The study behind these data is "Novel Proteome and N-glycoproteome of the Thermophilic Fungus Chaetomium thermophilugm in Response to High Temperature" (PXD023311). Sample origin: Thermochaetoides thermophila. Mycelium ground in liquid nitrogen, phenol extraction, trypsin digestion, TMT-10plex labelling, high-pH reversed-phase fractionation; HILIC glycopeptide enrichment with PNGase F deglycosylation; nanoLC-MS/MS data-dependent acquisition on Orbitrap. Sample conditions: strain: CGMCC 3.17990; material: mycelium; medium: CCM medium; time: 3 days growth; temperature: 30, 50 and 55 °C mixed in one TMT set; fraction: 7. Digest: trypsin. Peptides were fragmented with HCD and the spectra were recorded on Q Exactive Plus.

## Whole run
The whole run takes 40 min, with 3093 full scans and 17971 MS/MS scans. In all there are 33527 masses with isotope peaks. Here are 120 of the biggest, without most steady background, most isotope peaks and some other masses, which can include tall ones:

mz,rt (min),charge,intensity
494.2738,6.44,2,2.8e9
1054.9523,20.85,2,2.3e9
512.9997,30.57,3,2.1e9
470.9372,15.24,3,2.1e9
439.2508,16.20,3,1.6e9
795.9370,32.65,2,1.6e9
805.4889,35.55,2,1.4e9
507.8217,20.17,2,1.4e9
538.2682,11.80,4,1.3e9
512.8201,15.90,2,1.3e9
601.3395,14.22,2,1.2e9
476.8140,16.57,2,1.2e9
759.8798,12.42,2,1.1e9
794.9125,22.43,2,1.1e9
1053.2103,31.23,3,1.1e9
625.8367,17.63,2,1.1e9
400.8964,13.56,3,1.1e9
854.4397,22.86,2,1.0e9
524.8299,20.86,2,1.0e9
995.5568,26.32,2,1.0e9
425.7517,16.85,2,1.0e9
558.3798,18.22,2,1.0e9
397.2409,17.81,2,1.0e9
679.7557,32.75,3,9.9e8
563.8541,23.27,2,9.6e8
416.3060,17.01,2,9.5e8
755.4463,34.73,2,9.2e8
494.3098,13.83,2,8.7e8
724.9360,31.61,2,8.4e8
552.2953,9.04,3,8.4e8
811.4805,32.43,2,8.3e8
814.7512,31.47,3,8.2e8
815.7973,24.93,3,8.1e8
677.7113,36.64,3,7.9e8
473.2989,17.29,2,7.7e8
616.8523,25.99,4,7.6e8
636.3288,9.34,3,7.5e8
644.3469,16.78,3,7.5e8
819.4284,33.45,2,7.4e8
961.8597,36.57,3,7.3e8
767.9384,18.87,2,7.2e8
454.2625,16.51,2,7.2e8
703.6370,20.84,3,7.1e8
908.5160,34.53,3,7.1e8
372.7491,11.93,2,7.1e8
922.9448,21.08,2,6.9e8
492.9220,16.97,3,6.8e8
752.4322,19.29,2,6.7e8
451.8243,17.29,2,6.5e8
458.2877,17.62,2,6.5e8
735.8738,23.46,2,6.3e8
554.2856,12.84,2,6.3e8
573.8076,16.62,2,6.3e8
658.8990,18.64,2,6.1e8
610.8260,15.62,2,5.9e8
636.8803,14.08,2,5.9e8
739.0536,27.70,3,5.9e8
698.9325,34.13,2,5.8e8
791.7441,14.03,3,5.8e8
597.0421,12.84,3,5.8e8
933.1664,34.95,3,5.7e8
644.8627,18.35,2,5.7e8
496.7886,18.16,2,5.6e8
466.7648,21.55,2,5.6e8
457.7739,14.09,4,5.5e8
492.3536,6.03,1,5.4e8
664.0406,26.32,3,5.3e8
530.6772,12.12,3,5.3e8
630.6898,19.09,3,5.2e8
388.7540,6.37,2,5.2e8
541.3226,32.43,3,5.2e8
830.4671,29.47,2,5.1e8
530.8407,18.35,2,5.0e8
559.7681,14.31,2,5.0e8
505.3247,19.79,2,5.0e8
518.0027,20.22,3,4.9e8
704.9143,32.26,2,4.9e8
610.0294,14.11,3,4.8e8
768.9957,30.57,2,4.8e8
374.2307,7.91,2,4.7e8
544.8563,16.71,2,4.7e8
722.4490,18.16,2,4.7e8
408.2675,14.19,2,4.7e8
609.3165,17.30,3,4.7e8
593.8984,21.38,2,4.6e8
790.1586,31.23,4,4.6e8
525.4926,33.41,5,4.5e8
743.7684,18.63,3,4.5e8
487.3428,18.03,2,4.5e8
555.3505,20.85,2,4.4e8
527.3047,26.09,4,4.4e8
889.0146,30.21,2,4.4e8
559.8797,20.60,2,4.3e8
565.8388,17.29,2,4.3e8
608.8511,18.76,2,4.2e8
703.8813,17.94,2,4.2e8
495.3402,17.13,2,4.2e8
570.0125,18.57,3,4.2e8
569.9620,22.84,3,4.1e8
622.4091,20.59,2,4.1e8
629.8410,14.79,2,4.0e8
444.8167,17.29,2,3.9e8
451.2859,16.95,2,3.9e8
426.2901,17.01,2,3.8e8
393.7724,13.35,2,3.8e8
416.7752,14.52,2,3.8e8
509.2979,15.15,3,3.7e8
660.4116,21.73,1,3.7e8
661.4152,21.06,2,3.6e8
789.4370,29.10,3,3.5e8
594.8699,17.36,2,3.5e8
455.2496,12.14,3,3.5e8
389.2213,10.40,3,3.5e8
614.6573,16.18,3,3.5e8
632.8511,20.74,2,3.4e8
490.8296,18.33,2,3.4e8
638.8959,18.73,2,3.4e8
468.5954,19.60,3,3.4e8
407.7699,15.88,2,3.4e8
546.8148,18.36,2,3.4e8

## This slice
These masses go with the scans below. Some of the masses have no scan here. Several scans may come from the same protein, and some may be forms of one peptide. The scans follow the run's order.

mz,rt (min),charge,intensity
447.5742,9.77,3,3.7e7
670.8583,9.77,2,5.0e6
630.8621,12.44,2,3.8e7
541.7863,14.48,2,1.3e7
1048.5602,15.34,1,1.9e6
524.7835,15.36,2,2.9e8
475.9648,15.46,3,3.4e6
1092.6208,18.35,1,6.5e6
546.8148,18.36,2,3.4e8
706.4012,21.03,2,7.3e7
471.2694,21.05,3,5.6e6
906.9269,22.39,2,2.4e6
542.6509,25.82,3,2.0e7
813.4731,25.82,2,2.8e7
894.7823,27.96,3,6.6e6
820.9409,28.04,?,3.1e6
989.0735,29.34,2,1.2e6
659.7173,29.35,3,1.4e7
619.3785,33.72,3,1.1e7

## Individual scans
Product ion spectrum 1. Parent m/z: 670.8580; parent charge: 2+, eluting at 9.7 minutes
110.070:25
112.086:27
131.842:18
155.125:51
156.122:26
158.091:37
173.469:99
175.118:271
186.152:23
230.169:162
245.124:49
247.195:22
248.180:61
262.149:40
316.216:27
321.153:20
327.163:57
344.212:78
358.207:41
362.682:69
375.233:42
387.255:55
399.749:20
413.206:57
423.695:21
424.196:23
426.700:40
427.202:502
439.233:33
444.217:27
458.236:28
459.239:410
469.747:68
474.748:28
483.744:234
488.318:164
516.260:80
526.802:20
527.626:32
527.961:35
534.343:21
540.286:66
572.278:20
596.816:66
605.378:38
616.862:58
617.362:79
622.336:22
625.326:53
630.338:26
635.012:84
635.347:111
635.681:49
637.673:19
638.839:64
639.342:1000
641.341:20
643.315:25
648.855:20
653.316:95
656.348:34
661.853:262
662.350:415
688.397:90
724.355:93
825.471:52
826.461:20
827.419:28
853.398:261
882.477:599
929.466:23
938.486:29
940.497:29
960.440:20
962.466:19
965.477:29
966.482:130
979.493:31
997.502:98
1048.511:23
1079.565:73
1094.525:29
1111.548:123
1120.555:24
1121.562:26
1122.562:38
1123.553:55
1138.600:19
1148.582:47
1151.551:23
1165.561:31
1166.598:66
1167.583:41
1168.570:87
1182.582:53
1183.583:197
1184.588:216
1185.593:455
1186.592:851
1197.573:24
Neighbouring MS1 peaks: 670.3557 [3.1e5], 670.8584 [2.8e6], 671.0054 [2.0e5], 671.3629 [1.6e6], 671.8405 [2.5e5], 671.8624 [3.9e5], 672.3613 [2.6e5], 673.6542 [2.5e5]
Interpreted peaks: 175.118 y1 +R, 262.149 y2 +S, 375.233 y3 +L, 488.318 y4 +I, 617.362 y5 +E, 688.397 y6 +A, 882.477 y8 +GH, 997.502 y9 +N(deam), 344.212 b1 +(tmt)-N, 459.239 b2 +N(deam), 516.260 b3 +G, 653.316 b4 +H, 724.355 b5 +A, 362.682 b5^2, 853.398 b6 +E, 427.202 b6^2, 966.482 b7 +I, 483.744 b7^2, 1079.565 b8 +L, 540.286 b8^2, 1166.598 b9 +S, 158.091 y1-NH3, 245.124 y2-NH3, 358.207 y3-NH3, 979.493 y9-H2O, 1148.582 b9-H2O, 316.216 a1, 625.326 a4, 938.486 a7, 1138.600 a9, 661.853 p-H2O^2, 662.350 p-NH3^2, 110.070 H immonium, 112.086 R-NH3 immonium, 230.169 tag ion
Sequences that fit: {"(tmt)-NN(deam)GHAEILSR": "99%"}
Source protein: NAD-specific glutamate dehydrogenase (CTHT_0027020, G0S6V6, Chaetomium thermophilum)

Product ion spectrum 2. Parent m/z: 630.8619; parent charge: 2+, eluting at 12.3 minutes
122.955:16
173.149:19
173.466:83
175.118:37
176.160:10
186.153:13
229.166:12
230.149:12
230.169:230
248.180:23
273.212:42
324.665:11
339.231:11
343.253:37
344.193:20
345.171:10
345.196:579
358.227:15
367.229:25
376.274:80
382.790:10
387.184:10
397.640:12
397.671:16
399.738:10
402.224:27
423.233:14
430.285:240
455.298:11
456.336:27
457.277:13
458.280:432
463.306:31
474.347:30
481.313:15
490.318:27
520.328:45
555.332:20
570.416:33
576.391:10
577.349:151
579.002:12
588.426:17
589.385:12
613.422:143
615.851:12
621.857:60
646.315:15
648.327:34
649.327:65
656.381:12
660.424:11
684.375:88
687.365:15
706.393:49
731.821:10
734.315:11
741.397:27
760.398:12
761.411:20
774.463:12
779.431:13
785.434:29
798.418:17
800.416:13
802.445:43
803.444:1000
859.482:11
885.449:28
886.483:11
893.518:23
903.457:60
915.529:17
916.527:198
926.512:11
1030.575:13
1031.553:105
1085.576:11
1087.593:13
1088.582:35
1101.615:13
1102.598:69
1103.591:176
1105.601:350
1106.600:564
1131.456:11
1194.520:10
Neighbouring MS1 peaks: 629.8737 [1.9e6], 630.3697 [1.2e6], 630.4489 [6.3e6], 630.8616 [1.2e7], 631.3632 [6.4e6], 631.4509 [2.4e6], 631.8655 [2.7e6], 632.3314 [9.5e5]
Interpreted peaks: 376.274 y1 +K(tmt), 463.306 y2 +S, 520.328 y3 +G, 577.349 y4 +G, 706.393 y5 +E, 803.444 y6 +P, 402.224 y6^2, 916.527 y7 +I, 345.196 b1 +(tmt)-D, 458.280 b2 +I, 555.332 b3 +P, 684.375 b4 +E, 741.397 b5 +G, 798.418 b6 +G, 885.449 b7 +S, 785.434 y6-H2O, 430.285 a2, 656.381 a4, 621.857 p-H2O^2, 230.169 tag ion
Sequences that fit: {"(tmt)-DIPEGGSK(tmt)": "99%"}
Source protein: NAD-specific glutamate dehydrogenase (CTHT_0027020, G0S6V6, Chaetomium thermophilum)

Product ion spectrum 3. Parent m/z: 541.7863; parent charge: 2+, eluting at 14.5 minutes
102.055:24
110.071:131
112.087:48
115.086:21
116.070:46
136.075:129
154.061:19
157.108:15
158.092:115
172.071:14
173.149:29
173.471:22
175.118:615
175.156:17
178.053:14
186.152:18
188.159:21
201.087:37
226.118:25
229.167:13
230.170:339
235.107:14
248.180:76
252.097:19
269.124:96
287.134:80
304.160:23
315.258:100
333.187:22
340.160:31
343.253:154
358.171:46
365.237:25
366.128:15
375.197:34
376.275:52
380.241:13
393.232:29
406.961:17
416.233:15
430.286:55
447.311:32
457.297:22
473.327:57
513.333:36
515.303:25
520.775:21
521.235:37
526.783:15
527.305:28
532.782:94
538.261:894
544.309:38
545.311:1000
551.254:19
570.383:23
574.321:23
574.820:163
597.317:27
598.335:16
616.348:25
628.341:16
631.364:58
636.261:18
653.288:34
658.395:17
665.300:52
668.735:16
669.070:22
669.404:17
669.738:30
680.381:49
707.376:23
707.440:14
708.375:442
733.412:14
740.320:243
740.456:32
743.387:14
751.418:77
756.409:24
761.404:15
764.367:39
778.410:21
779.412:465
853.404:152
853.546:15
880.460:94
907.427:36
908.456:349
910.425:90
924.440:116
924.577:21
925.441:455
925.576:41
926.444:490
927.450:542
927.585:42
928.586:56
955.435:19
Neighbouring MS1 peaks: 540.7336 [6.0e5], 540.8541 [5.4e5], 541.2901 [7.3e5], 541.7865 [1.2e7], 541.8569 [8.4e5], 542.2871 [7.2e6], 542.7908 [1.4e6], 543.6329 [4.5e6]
Interpreted peaks: 175.118 y1 +R, 304.160 y2 +E, 375.197 y3 +A, 538.261 y4 +Y, 653.288 y5 +D, 740.320 y6 +S, 343.253 b1 +(tmt)-L, 430.286 b2 +S, 545.311 b3 +D, 708.375 b4 +Y, 779.412 b5 +A, 908.456 b6 +E, 157.108 y1-H2O, 158.092 y1-NH3, 287.134 y2-NH3, 358.171 y3-NH3, 521.235 y4-NH3, 636.261 y5-NH3, 527.305 b3-H2O, 761.404 b5-H2O, 315.258 a1, 680.381 a4, 751.418 a5, 880.460 a6, 532.782 p-H2O^2, 201.087 int(AE), 235.107 int(YA), 366.128 int(SDY), 102.055 E immonium, 112.087 R-NH3 immonium, 136.075 Y immonium, 230.170 tag ion
Sequences that fit: {"(tmt)-LSDYAER": "99%"}
Source protein: Vacuolar protein sorting-associated protein 35 (CTHT_0035730, G0S709, Chaetomium thermophilum)

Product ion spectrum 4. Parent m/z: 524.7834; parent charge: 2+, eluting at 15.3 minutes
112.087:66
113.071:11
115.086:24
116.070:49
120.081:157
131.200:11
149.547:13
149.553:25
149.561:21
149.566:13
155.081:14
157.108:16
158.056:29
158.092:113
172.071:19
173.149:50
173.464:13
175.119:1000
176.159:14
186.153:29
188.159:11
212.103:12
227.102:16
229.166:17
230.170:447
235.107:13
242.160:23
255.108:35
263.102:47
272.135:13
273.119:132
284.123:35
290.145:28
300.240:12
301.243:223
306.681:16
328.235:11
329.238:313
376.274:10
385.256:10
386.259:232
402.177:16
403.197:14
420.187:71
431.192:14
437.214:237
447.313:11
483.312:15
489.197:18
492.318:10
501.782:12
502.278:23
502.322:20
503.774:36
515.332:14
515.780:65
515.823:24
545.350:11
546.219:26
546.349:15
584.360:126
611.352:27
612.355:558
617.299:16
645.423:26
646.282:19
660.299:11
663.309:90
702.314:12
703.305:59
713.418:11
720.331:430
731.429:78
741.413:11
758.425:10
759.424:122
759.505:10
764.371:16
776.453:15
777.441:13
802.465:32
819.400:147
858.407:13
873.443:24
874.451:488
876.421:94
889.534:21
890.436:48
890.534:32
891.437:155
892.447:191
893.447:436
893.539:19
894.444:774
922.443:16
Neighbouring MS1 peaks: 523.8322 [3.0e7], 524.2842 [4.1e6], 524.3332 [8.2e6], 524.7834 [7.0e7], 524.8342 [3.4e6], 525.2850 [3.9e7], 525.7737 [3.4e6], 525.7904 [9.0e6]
Interpreted peaks: 175.119 y1 +R, 290.145 y2 +D, 437.214 y3 +F, 663.309 y5 +PE, 720.331 y6 +G, 329.238 b1 +(tmt)-V, 386.259 b2 +G, 483.312 b3 +P, 612.355 b4 +E, 759.424 b5 +F, 874.451 b6 +D, 157.108 y1-H2O, 158.092 y1-NH3, 272.135 y2-H2O, 273.119 y2-NH3, 420.187 y3-NH3, 646.282 y5-NH3, 702.314 y6-H2O, 703.305 y6-NH3, 741.413 b5-H2O, 301.243 a1, 584.360 a4, 731.429 a5, 515.780 p-H2O^2, 155.081 int(GP), 227.102 int(PE), 235.107 int(FD-CO), 263.102 int(FD), 284.123 int(GPE), 431.192 int(GPEF), 489.197 int(PEFD), 112.087 R-NH3 immonium, 120.081 F immonium, 230.170 tag ion
Sequences that fit: {"(tmt)-VGPEFDR": "99%"}
Source protein: NAD-specific glutamate dehydrogenase (CTHT_0027020, G0S6V6, Chaetomium thermophilum)

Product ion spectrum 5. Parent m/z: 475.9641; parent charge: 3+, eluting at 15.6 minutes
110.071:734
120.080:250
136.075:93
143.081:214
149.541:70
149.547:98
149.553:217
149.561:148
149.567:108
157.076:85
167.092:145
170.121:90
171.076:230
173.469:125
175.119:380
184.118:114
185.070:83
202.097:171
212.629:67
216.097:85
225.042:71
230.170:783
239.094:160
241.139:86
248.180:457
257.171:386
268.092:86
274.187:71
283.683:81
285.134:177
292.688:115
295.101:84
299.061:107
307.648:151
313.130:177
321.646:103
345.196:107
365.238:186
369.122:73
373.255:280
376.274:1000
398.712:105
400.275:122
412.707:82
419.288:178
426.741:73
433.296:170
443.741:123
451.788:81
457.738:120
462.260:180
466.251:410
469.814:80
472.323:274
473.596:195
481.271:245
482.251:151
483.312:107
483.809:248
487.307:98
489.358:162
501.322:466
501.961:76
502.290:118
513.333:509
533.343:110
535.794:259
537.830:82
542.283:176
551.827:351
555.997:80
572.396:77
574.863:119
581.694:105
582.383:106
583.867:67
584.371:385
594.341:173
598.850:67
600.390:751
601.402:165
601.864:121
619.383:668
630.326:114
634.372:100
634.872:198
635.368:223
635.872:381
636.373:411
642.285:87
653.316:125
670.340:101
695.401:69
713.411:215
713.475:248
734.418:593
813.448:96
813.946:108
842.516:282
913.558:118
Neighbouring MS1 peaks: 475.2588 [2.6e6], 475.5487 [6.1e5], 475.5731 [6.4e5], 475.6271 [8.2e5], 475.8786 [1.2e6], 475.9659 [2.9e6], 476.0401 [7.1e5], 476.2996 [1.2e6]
Interpreted peaks: 376.274 y1 +K(tmt), 513.333 y2 +H, 257.171 y2^2, 584.371 y3 +A, 292.688 y3^2, 713.411 y4 +E, 400.275 b2 +(tmt)-AV, 501.322 b3 +T, 600.390 b4 +V, 713.475 b5 +I, 842.516 b6 +E, 913.558 b7 +A, 695.401 y4-H2O, 483.312 b3-H2O, 582.383 b4-H2O, 572.396 a4, 110.071 H immonium, 230.170 tag ion
Sequences that fit: {"(tmt)-AVTVIEAHK(tmt)": "99%"}
Source protein: Putative autophagy protein (CTHT_0002060, G0RZ84, Chaetomium thermophilum)

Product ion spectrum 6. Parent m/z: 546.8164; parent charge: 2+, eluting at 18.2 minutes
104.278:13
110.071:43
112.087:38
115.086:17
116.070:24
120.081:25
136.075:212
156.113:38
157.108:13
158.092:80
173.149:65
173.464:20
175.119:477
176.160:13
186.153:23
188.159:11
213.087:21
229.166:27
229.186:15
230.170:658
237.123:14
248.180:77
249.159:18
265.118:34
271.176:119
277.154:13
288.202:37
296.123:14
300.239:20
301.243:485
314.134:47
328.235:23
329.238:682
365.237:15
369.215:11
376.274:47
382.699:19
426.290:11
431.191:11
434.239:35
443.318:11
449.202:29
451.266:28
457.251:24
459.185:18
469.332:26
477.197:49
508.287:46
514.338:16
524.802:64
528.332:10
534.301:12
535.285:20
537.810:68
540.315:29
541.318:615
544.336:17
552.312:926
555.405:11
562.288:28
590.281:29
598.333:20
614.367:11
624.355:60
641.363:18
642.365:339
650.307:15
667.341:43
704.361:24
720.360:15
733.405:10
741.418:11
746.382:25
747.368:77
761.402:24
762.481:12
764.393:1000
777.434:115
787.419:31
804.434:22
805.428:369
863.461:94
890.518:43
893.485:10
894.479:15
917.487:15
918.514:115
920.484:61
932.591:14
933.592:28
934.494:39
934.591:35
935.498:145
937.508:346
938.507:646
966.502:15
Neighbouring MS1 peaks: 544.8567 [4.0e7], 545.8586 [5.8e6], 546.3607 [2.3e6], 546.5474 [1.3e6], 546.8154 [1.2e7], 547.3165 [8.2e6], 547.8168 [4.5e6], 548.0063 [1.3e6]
Interpreted peaks: 175.119 y1 +R, 288.202 y2 +L, 451.266 y3 +Y, 552.312 y4 +T, 667.341 y5 +D, 764.393 y6 +P, 382.699 y6^2, 329.238 b1 +(tmt)-V, 426.290 b2 +P, 541.318 b3 +D, 642.365 b4 +T, 805.428 b5 +Y, 918.514 b6 +L, 157.108 y1-H2O, 158.092 y1-NH3, 271.176 y2-NH3, 434.239 y3-NH3, 534.301 y4-H2O, 535.285 y4-NH3, 650.307 y5-NH3, 746.382 y6-H2O, 747.368 y6-NH3, 624.355 b4-H2O, 787.419 b5-H2O, 301.243 a1, 614.367 a4, 777.434 a5, 890.518 a6, 537.810 p-H2O^2, 213.087 int(PD), 237.123 int(TY-CO), 249.159 int(YL-CO), 265.118 int(TY), 277.154 int(YL), 296.123 int(PDT-H2O), 314.134 int(PDT), 477.197 int(PDTY), 590.281 int(PDTYL), 112.087 R-NH3 immonium, 136.075 Y immonium, 230.170 tag ion
Sequences that fit: {"(tmt)-VPDTYLR": "99%"}
Source protein: NAD-specific glutamate dehydrogenase (CTHT_0027020, G0S6V6, Chaetomium thermophilum)

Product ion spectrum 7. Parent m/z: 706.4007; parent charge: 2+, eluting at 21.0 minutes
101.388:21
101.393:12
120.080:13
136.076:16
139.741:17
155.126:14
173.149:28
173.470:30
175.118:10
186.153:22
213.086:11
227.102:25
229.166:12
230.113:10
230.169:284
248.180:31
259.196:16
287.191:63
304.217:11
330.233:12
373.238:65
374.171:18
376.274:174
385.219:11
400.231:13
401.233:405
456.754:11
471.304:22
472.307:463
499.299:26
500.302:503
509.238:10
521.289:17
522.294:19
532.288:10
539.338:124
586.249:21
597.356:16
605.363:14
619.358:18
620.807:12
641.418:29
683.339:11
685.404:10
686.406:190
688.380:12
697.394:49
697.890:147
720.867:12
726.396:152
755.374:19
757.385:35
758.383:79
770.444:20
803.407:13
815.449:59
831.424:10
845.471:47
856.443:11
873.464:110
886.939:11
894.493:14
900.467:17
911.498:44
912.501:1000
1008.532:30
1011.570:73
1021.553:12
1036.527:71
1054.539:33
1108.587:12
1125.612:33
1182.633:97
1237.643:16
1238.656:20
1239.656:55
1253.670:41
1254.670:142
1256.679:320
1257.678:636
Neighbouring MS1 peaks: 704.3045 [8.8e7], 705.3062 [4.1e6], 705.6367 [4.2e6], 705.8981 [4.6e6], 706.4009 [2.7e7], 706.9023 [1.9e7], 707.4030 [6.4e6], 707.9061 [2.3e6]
Interpreted peaks: 376.274 y1 +K(tmt), 539.338 y2 +Y, 686.406 y3 +F, 815.449 y4 +E, 912.501 y5 +P, 456.754 y5^2, 1011.570 y6 +V, 1125.612 y7 +N, 287.191 b1 +(tmt)-G, 401.233 b2 +N, 500.302 b3 +V, 597.356 b4 +P, 726.396 b5 +E, 873.464 b6 +F, 1036.527 b7 +Y, 894.493 y5-H2O, 1108.587 y7-NH3, 856.443 b6-NH3, 259.196 a1, 373.238 a2, 472.307 a3, 845.471 a6, 1008.532 a7, 697.394 p-H2O^2, 697.890 p-NH3^2, 227.102 int(PE), 374.171 int(PEF), 120.080 F immonium, 136.076 Y immonium, 230.169 tag ion
Sequences that fit: {"(tmt)-GNVPEFYK(tmt)": "99%"}
Source protein: NAD-specific glutamate dehydrogenase (CTHT_0027020, G0S6V6, Chaetomium thermophilum)

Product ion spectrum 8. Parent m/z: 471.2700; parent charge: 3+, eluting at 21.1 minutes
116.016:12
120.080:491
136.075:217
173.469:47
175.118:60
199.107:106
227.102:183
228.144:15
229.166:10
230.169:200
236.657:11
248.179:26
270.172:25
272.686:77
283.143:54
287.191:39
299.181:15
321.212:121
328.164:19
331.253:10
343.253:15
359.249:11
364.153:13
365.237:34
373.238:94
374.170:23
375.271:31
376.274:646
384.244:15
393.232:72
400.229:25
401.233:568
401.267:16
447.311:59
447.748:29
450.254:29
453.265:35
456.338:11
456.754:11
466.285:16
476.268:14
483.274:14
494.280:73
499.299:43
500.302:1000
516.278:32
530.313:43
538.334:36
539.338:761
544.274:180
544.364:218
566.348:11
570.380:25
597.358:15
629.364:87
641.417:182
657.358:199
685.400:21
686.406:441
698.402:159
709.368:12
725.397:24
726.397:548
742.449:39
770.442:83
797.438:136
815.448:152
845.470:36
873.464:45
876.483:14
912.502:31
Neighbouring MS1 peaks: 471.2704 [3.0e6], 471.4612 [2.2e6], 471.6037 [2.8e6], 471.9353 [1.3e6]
The same neutral mass as scan 7, at another charge and at about the same time. Recurring here: that scan's b5, b6, y1, y2, y3, y4, y5 and y5^2.
Interpreted peaks: 376.274 y1 +K(tmt), 539.338 y2 +Y, 270.172 y2^2, 686.406 y3 +F, 815.448 y4 +E, 912.502 y5 +P, 456.754 y5^2, 287.191 b1 +(tmt)-G, 401.233 b2 +N, 500.302 b3 +V, 597.358 b4 +P, 726.397 b5 +E, 873.464 b6 +F, 359.249 y1-NH3, 797.438 y4-H2O, 447.748 y5-H2O^2, 483.274 b3-NH3, 709.368 b5-NH3, 373.238 a2, 698.402 a5, 845.470 a6, 199.107 int(PE-CO), 227.102 int(PE), 374.170 int(PEF), 120.080 F immonium, 136.075 Y immonium, 230.169 tag ion
Sequences that fit: {"(tmt)-GNVPEFYK(tmt)": "99%"}
Source protein: NAD-specific glutamate dehydrogenase (CTHT_0027020, G0S6V6, Chaetomium thermophilum)

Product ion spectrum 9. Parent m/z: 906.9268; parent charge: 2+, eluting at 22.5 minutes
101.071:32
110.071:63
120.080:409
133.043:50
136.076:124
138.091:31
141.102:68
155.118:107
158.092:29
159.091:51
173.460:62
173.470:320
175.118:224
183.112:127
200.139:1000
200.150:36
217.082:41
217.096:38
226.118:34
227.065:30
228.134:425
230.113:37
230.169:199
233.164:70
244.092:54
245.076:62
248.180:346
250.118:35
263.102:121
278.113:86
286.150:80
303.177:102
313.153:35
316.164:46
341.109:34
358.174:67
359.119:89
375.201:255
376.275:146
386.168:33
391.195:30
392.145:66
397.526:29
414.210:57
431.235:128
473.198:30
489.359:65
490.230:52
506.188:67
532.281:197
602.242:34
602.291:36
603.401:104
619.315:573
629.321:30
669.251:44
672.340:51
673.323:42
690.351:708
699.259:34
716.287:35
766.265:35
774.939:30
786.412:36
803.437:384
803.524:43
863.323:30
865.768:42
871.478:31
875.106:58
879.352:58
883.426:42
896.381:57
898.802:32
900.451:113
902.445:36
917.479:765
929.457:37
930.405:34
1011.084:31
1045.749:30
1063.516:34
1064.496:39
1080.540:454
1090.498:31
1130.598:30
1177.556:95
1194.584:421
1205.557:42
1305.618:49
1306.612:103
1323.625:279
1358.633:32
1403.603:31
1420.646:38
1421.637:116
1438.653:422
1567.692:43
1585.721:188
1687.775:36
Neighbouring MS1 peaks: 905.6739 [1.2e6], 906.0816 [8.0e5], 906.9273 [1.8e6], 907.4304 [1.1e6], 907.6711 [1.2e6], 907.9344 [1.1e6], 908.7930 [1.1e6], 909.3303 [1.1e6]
Interpreted peaks: 175.118 y1 +R, 303.177 y2 +Q, 431.235 y3 +Q, 532.281 y4 +T, 619.315 y5 +S, 690.351 y6 +A, 803.437 y7 +L, 917.479 y8 +N, 1080.540 y9 +Y, 1194.584 y10 +N, 1323.625 y11 +E, 1438.653 y12 +D, 1585.721 y13 +F, 228.134 b2 +NL, 375.201 b3 +F, 490.230 b4 +D, 896.381 b7 +ENY, 158.092 y1-NH3, 286.150 y2-NH3, 414.210 y3-NH3, 602.291 y5-NH3, 672.340 y6-H2O, 673.323 y6-NH3, 786.412 y7-NH3, 900.451 y8-NH3, 1063.516 y9-NH3, 1177.556 y10-NH3, 1305.618 y11-H2O, 1420.646 y12-H2O, 1421.637 y12-NH3, 358.174 b3-NH3, 473.198 b4-NH3, 602.242 b5-NH3, 716.287 b6-NH3, 879.352 b7-NH3, 200.139 a2, 217.082 int(DE-CO), 227.065 int(DE-H2O), 230.113 int(TQ), 244.092 int(EN), 245.076 int(DE), 250.118 int(NY-CO), 263.102 int(FD), 278.113 int(NY), 341.109 int(DEN-H2O), 359.119 int(DEN), 391.195 int(YNL), 392.145 int(FDE), 506.188 int(FDEN), 101.071 Q immonium, 120.080 F immonium, 136.076 Y immonium
Sequences that fit: {"NLFDENYNLASTQQR": "99%"}
Source protein: NAD-specific glutamate dehydrogenase (CTHT_0027020, G0S6V6, Chaetomium thermophilum)

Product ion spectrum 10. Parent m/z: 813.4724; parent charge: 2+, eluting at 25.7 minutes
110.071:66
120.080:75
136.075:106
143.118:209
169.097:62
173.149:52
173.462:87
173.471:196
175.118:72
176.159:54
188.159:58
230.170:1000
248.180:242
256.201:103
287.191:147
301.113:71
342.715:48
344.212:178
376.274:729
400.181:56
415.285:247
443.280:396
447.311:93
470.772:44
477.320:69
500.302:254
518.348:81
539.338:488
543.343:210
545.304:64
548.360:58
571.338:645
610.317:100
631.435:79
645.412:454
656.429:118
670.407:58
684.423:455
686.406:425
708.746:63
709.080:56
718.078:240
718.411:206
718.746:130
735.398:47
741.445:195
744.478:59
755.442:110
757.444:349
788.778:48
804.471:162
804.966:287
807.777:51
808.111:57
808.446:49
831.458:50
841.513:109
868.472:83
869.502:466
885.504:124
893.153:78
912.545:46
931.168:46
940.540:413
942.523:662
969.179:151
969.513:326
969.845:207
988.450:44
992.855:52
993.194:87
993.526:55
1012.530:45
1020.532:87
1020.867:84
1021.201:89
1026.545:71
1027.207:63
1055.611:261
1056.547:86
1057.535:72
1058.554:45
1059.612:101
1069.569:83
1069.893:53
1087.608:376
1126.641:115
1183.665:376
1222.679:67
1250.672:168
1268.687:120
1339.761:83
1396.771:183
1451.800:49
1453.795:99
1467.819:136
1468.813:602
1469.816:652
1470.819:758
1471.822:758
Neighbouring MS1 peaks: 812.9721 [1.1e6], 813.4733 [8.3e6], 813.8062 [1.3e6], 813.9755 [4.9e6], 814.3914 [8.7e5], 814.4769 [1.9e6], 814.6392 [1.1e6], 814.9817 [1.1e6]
Interpreted peaks: 376.274 y1 +K(tmt), 539.338 y2 +Y, 686.406 y3 +F, 757.444 y4 +A, 885.504 y5 +Q, 942.523 y6 +G, 1055.611 y7 +L, 1126.641 y8 +A, 1183.665 y9 +G, 1339.761 y11 +GV, 287.191 b1 +(tmt)-G, 344.212 b2 +G, 443.280 b3 +V, 500.302 b4 +G, 571.338 b5 +A, 684.423 b6 +L, 741.445 b7 +G, 869.502 b8 +Q, 940.540 b9 +A, 1087.608 b10 +F, 1250.672 b11 +Y, 868.472 y5-NH3, 415.285 a3, 543.343 a5, 656.429 a6, 841.513 a8, 912.545 a9, 1059.612 a10, 1222.679 a11, 804.471 p-H2O^2, 804.966 p-NH3^2, 120.080 F immonium, 136.075 Y immonium, 230.170 tag ion
Sequences that fit: {"(tmt)-GGVGALGQAFYK(tmt)": "99%"}
Source protein: Mitochondrial import inner membrane translocase subunit TIM14 (CTHT_0025290, G0S5X7, Chaetomium thermophilum)

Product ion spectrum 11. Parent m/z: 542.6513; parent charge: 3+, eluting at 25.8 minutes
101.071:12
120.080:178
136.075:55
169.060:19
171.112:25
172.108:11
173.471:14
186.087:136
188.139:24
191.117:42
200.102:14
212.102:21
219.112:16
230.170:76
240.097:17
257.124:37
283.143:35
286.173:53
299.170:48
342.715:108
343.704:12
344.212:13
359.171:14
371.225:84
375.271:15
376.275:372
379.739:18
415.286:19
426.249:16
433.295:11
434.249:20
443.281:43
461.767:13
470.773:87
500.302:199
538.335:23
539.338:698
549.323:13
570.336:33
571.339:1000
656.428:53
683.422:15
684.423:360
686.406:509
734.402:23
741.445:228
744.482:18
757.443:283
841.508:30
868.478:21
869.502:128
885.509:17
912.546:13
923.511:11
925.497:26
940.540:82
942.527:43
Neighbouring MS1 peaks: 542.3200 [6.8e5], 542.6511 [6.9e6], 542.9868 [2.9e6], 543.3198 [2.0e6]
The same neutral mass as scan 10, in a different charge state and at about the same time. Recurring here: scan 10's b8, b9, y1, y2, y3, y4, y5 and y6.
Interpreted peaks: 376.275 y1 +K(tmt), 539.338 y2 +Y, 686.406 y3 +F, 343.704 y3^2, 757.443 y4 +A, 885.509 y5 +Q, 942.527 y6 +G, 344.212 b2 +(tmt)-GG, 443.281 b3 +V, 500.302 b4 +G, 571.339 b5 +A, 684.423 b6 +L, 741.445 b7 +G, 869.502 b8 +Q, 940.540 b9 +A, 868.478 y5-NH3, 925.497 y6-NH3, 923.511 b9-NH3, 415.286 a3, 656.428 a6, 841.508 a8, 912.546 a9, 171.112 int(LG), 172.108 int(QA-CO), 186.087 int(GQ), 191.117 int(AF-CO), 200.102 int(QA), 219.112 int(AF), 257.124 int(GQA), 299.170 int(LGQ), 101.071 Q immonium, 120.080 F immonium, 136.075 Y immonium, 230.170 tag ion
Sequences that fit: {"(tmt)-GGVGALGQAFYK(tmt)": "99%"}
Source protein: Mitochondrial import inner membrane translocase subunit TIM14 (CTHT_0025290, G0S5X7, Chaetomium thermophilum)

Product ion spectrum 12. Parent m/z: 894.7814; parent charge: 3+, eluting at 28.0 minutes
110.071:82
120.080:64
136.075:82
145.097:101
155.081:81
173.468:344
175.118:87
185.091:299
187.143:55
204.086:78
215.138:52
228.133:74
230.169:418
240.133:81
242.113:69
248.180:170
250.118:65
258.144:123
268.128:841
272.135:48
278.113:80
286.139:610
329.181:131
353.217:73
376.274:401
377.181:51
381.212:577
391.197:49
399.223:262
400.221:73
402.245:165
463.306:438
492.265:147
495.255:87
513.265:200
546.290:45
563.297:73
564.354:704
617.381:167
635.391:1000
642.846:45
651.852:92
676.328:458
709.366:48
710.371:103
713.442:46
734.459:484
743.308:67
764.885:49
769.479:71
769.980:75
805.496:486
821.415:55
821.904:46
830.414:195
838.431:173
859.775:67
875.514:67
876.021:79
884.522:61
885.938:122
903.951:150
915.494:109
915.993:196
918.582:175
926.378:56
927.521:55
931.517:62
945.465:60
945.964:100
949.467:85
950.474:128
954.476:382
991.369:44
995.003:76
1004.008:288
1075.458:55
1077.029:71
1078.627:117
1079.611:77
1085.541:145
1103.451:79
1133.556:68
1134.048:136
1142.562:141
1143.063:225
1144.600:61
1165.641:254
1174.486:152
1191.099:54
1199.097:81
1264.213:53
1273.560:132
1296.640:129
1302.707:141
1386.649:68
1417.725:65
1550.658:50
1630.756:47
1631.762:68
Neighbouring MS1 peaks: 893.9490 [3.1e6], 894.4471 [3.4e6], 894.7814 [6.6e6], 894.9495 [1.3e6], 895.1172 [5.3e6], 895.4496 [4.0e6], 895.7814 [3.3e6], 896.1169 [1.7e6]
Interpreted peaks: 376.274 y1 +K(tmt), 463.306 y2 +S, 564.354 y3 +T, 635.391 y4 +A, 734.459 y5 +V, 805.496 y6 +A, 918.582 y7 +L, 1165.641 y9 +SC(cam), 1302.707 y10 +H, 651.852 y10^2, 1417.725 y11 +D, 709.366 y11^2, 830.414 y13^2 +NQ, 903.951 y14^2 +F, 954.476 y15^2 +T, 1004.008 y16^2 +V, 1085.541 y17^2 +Y, 1142.562 y18^2 +N, 1199.097 y19^2 +L, 185.091 b2 +(ac)-AA, 286.139 b3 +T, 399.223 b4 +L, 513.265 b5 +N, 676.328 b6 +Y, 617.381 y4-H2O, 642.846 y10-H2O^2, 764.885 y12-NH3^2, 821.415 y13-H2O^2, 821.904 y13-NH3^2, 945.465 y15-H2O^2, 945.964 y15-NH3^2, 995.003 y16-H2O^2, 1077.029 y17-NH3^2, 1133.556 y18-H2O^2, 1134.048 y18-NH3^2, 268.128 b3-H2O, 381.212 b4-H2O, 495.255 b5-H2O, 258.144 a3, 187.143 int(TL-CO), 215.138 int(TL), 228.133 int(LN), 250.118 int(NY-CO), 278.113 int(NY), 329.181 int(TLN), 377.181 int(NYV), 391.197 int(LNY), 400.221 int(ATLN), 110.071 H immonium, 120.080 F immonium, 136.075 Y immonium, 230.169 tag ion, 1143.063 y18^2+i
Sequences that fit: {"(ac)-AATLNYVTFNQDHSC(cam)LAVATSK(tmt)": "99%"}
Source protein: Putative autophagy protein (CTHT_0002060, G0RZ84, Chaetomium thermophilum)

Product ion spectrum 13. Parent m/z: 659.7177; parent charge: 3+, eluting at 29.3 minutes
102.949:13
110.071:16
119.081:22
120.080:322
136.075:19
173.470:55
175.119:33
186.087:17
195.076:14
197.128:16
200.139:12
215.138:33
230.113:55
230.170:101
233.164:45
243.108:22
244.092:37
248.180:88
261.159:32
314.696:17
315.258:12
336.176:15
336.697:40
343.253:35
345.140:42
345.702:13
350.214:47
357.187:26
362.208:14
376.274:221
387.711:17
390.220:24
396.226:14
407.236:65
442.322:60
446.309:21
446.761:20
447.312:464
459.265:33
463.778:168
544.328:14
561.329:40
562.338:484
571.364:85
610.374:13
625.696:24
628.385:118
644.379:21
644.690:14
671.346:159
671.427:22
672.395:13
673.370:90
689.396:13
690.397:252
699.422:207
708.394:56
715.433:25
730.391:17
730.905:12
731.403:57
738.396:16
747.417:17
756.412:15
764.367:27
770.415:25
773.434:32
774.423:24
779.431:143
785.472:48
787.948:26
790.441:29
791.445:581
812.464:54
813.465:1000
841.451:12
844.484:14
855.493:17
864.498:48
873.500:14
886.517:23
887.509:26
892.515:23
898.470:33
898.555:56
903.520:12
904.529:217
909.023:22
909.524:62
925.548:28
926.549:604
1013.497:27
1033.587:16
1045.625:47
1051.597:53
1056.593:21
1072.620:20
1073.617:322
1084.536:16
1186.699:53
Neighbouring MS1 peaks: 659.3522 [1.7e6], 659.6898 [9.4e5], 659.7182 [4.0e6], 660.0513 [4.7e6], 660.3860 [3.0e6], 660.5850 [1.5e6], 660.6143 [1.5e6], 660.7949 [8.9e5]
Interpreted peaks: 376.274 y1 +K(tmt), 447.312 y2 +A, 562.338 y3 +D, 690.397 y4 +Q, 345.702 y4^2, 791.445 y5 +T, 396.226 y5^2, 904.529 y6 +I, 1051.597 y7 +F, 343.253 b1 +(tmt)-I, 442.322 b2 +V, 571.364 b3 +E, 628.385 b4 +G, 699.422 b5 +A, 813.465 b6 +N, 926.549 b7 +L, 1073.617 b8 +F, 1186.699 b9 +I, 544.328 y3-H2O, 673.370 y4-NH3, 336.697 y4-H2O^2, 773.434 y5-H2O, 774.423 y5-NH3, 387.711 y5-NH3^2, 886.517 y6-H2O, 887.509 y6-NH3, 1033.587 y7-H2O, 610.374 b4-H2O, 909.524 b7-NH3, 1056.593 b8-NH3, 315.258 a1, 671.427 a5, 785.472 a6, 898.555 a7, 1045.625 a8, 186.087 int(AN), 197.128 int(IT-H2O), 215.138 int(IT), 230.113 int(TQ), 233.164 int(LF-CO), 243.108 int(GAN), 244.092 int(QD), 261.159 int(LF), 345.140 int(TQD), 362.208 int(FIT), 120.080 F immonium, 230.170 tag ion
Sequences that fit: {"(tmt)-IVEGANLFITQDAK(tmt)": "99%"}
Source protein: NAD-specific glutamate dehydrogenase (CTHT_0027020, G0S6V6, Chaetomium thermophilum)

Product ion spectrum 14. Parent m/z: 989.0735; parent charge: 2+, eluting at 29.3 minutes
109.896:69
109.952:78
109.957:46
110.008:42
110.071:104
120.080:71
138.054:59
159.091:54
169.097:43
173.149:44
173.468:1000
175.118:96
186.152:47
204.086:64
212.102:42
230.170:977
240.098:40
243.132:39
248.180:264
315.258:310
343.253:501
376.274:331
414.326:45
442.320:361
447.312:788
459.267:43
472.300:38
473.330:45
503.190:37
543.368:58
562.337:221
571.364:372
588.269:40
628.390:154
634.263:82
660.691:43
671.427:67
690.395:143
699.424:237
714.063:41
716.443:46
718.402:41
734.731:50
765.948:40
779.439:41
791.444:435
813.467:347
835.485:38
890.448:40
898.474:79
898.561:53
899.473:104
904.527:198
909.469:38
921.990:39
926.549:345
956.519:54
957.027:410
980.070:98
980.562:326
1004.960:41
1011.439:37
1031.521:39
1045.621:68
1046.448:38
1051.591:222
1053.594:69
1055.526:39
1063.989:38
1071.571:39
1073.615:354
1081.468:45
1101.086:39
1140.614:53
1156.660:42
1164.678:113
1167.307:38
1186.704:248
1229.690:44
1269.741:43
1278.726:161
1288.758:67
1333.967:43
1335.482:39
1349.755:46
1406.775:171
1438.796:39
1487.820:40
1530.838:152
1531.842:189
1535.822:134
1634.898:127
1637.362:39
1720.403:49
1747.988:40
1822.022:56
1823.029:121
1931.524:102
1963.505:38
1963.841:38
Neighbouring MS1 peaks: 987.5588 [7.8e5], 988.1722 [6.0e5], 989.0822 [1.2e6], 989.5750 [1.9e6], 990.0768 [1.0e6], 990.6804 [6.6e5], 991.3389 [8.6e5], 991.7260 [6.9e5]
Same neutral mass as scan 13, at another charge and at about the same time. The peaks in common include scan 13's b9, y1, y2, y3, y4, y5, y6 and y7.
Interpreted peaks: 376.274 y1 +K(tmt), 447.312 y2 +A, 562.337 y3 +D, 690.395 y4 +Q, 791.444 y5 +T, 904.527 y6 +I, 1051.591 y7 +F, 1164.678 y8 +L, 1278.726 y9 +N, 1349.755 y10 +A, 1406.775 y11 +G, 1535.822 y12 +E, 1634.898 y13 +V, 343.253 b1 +(tmt)-I, 442.320 b2 +V, 571.364 b3 +E, 628.390 b4 +G, 699.424 b5 +A, 813.467 b6 +N, 926.549 b7 +L, 1073.615 b8 +F, 1186.704 b9 +I, 1530.838 b12 +TQD, 1269.741 b10-H2O, 315.258 a1, 414.326 a2, 543.368 a3, 671.427 a5, 1045.621 a8, 980.070 p-H2O^2, 980.562 p-NH3^2, 120.080 F immonium, 230.170 tag ion, 1531.842 b12+i
Sequences that fit: {"(tmt)-IVEGANLFITQDAK(tmt)": "99%"}
Source protein: NAD-specific glutamate dehydrogenase (CTHT_0027020, G0S6V6, Chaetomium thermophilum)

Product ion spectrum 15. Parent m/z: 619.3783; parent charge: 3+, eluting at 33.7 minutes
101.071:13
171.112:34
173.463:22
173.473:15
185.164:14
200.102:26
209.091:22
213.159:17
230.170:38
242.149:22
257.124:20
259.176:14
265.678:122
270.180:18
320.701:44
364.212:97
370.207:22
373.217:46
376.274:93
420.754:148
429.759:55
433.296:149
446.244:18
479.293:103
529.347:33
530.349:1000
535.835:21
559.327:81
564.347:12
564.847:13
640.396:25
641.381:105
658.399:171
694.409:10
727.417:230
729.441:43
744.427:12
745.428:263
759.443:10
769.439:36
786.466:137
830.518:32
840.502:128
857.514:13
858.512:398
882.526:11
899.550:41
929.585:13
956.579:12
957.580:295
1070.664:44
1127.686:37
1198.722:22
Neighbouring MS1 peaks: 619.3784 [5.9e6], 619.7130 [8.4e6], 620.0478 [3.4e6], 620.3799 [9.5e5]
Interpreted peaks: 376.274 y1 +K(tmt), 433.296 y2 +G, 530.349 y3 +P, 265.678 y3^2, 729.441 y5 +AQ, 786.466 y6 +G, 899.550 y7 +L, 446.244 b2 +(tmt)-ES, 559.327 b3 +I, 658.399 b4 +V, 745.428 b5 +S, 858.512 b6 +L, 957.580 b7 +V, 1070.664 b8 +L, 1127.686 b9 +G, 1198.722 b10 +A, 640.396 y4-H2O, 641.381 y4-NH3, 769.439 y6-NH3, 882.526 y7-NH3, 727.417 b5-H2O, 840.502 b6-H2O, 830.518 a6, 929.585 a7, 171.112 int(LG), 185.164 int(IV-CO), 200.102 int(AQ), 213.159 int(IV), 242.149 int(LGA), 257.124 int(GAQ), 270.180 int(VLG), 370.207 int(LGAQ), 101.071 Q immonium, 230.170 tag ion
Sequences that fit: {"(tmt)-ESIVSLVLGAQPGK(tmt)": "99%"}
Source protein: Pre-rRNA-processing protein PNO1 (PNO1, G0S3T2, Chaetomium thermophilum)

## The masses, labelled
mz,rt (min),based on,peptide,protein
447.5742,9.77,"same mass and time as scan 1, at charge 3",(tmt)-NN(deam)GHAEILSR,NAD-specific glutamate dehydrogenase (G0S6V6)
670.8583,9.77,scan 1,(tmt)-NN(deam)GHAEILSR,NAD-specific glutamate dehydrogenase (G0S6V6)
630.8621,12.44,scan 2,(tmt)-DIPEGGSK(tmt),NAD-specific glutamate dehydrogenase (G0S6V6)
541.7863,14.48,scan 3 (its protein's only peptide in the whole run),(tmt)-LSDYAER,Vacuolar protein sorting-associated protein 35 (G0S709) (rests on one peptide)
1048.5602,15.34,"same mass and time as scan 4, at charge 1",(tmt)-VGPEFDR,NAD-specific glutamate dehydrogenase (G0S6V6)
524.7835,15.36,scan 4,(tmt)-VGPEFDR,NAD-specific glutamate dehydrogenase (G0S6V6)
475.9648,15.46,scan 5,(tmt)-AVTVIEAHK(tmt),Putative autophagy protein (G0RZ84)
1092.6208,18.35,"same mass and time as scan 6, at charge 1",(tmt)-VPDTYLR,NAD-specific glutamate dehydrogenase (G0S6V6)
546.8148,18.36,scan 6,(tmt)-VPDTYLR,NAD-specific glutamate dehydrogenase (G0S6V6)
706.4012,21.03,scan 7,(tmt)-GNVPEFYK(tmt),NAD-specific glutamate dehydrogenase (G0S6V6)
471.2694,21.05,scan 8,(tmt)-GNVPEFYK(tmt),NAD-specific glutamate dehydrogenase (G0S6V6)
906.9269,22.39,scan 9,NLFDENYNLASTQQR,NAD-specific glutamate dehydrogenase (G0S6V6)
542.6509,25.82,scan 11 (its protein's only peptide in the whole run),(tmt)-GGVGALGQAFYK(tmt),Mitochondrial import inner membrane translocase subunit TIM14 (G0S5X7) (rests on one peptide)
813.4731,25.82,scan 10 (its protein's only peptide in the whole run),(tmt)-GGVGALGQAFYK(tmt),Mitochondrial import inner membrane translocase subunit TIM14 (G0S5X7) (rests on one peptide)
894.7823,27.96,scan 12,(ac)-AATLNYVTFNQDHSC(cam)LAVATSK(tmt),Putative autophagy protein (G0RZ84)
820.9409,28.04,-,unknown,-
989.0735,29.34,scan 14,(tmt)-IVEGANLFITQDAK(tmt),NAD-specific glutamate dehydrogenase (G0S6V6)
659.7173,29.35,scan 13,(tmt)-IVEGANLFITQDAK(tmt),NAD-specific glutamate dehydrogenase (G0S6V6)
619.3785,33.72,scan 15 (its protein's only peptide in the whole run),(tmt)-ESIVSLVLGAQPGK(tmt),PNO1 (rests on one peptide)

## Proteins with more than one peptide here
- Scans 1, 2, 4, 6, 7, 8, 9, 13 and 14: 7 peptides of NAD-specific glutamate dehydrogenase (CTHT_0027020, G0S6V6, Chaetomium thermophilum). These scans cover residues 448-457, 497-503, 621-635, 639-646, 902-915, 964-971 and 1058-1064 of its 1103 residues.
- Scans 5 and 12: 2 peptides of Putative autophagy protein (CTHT_0002060, G0RZ84, Chaetomium thermophilum). These scans cover residues 2-23 and 181-189 of its 446 residues.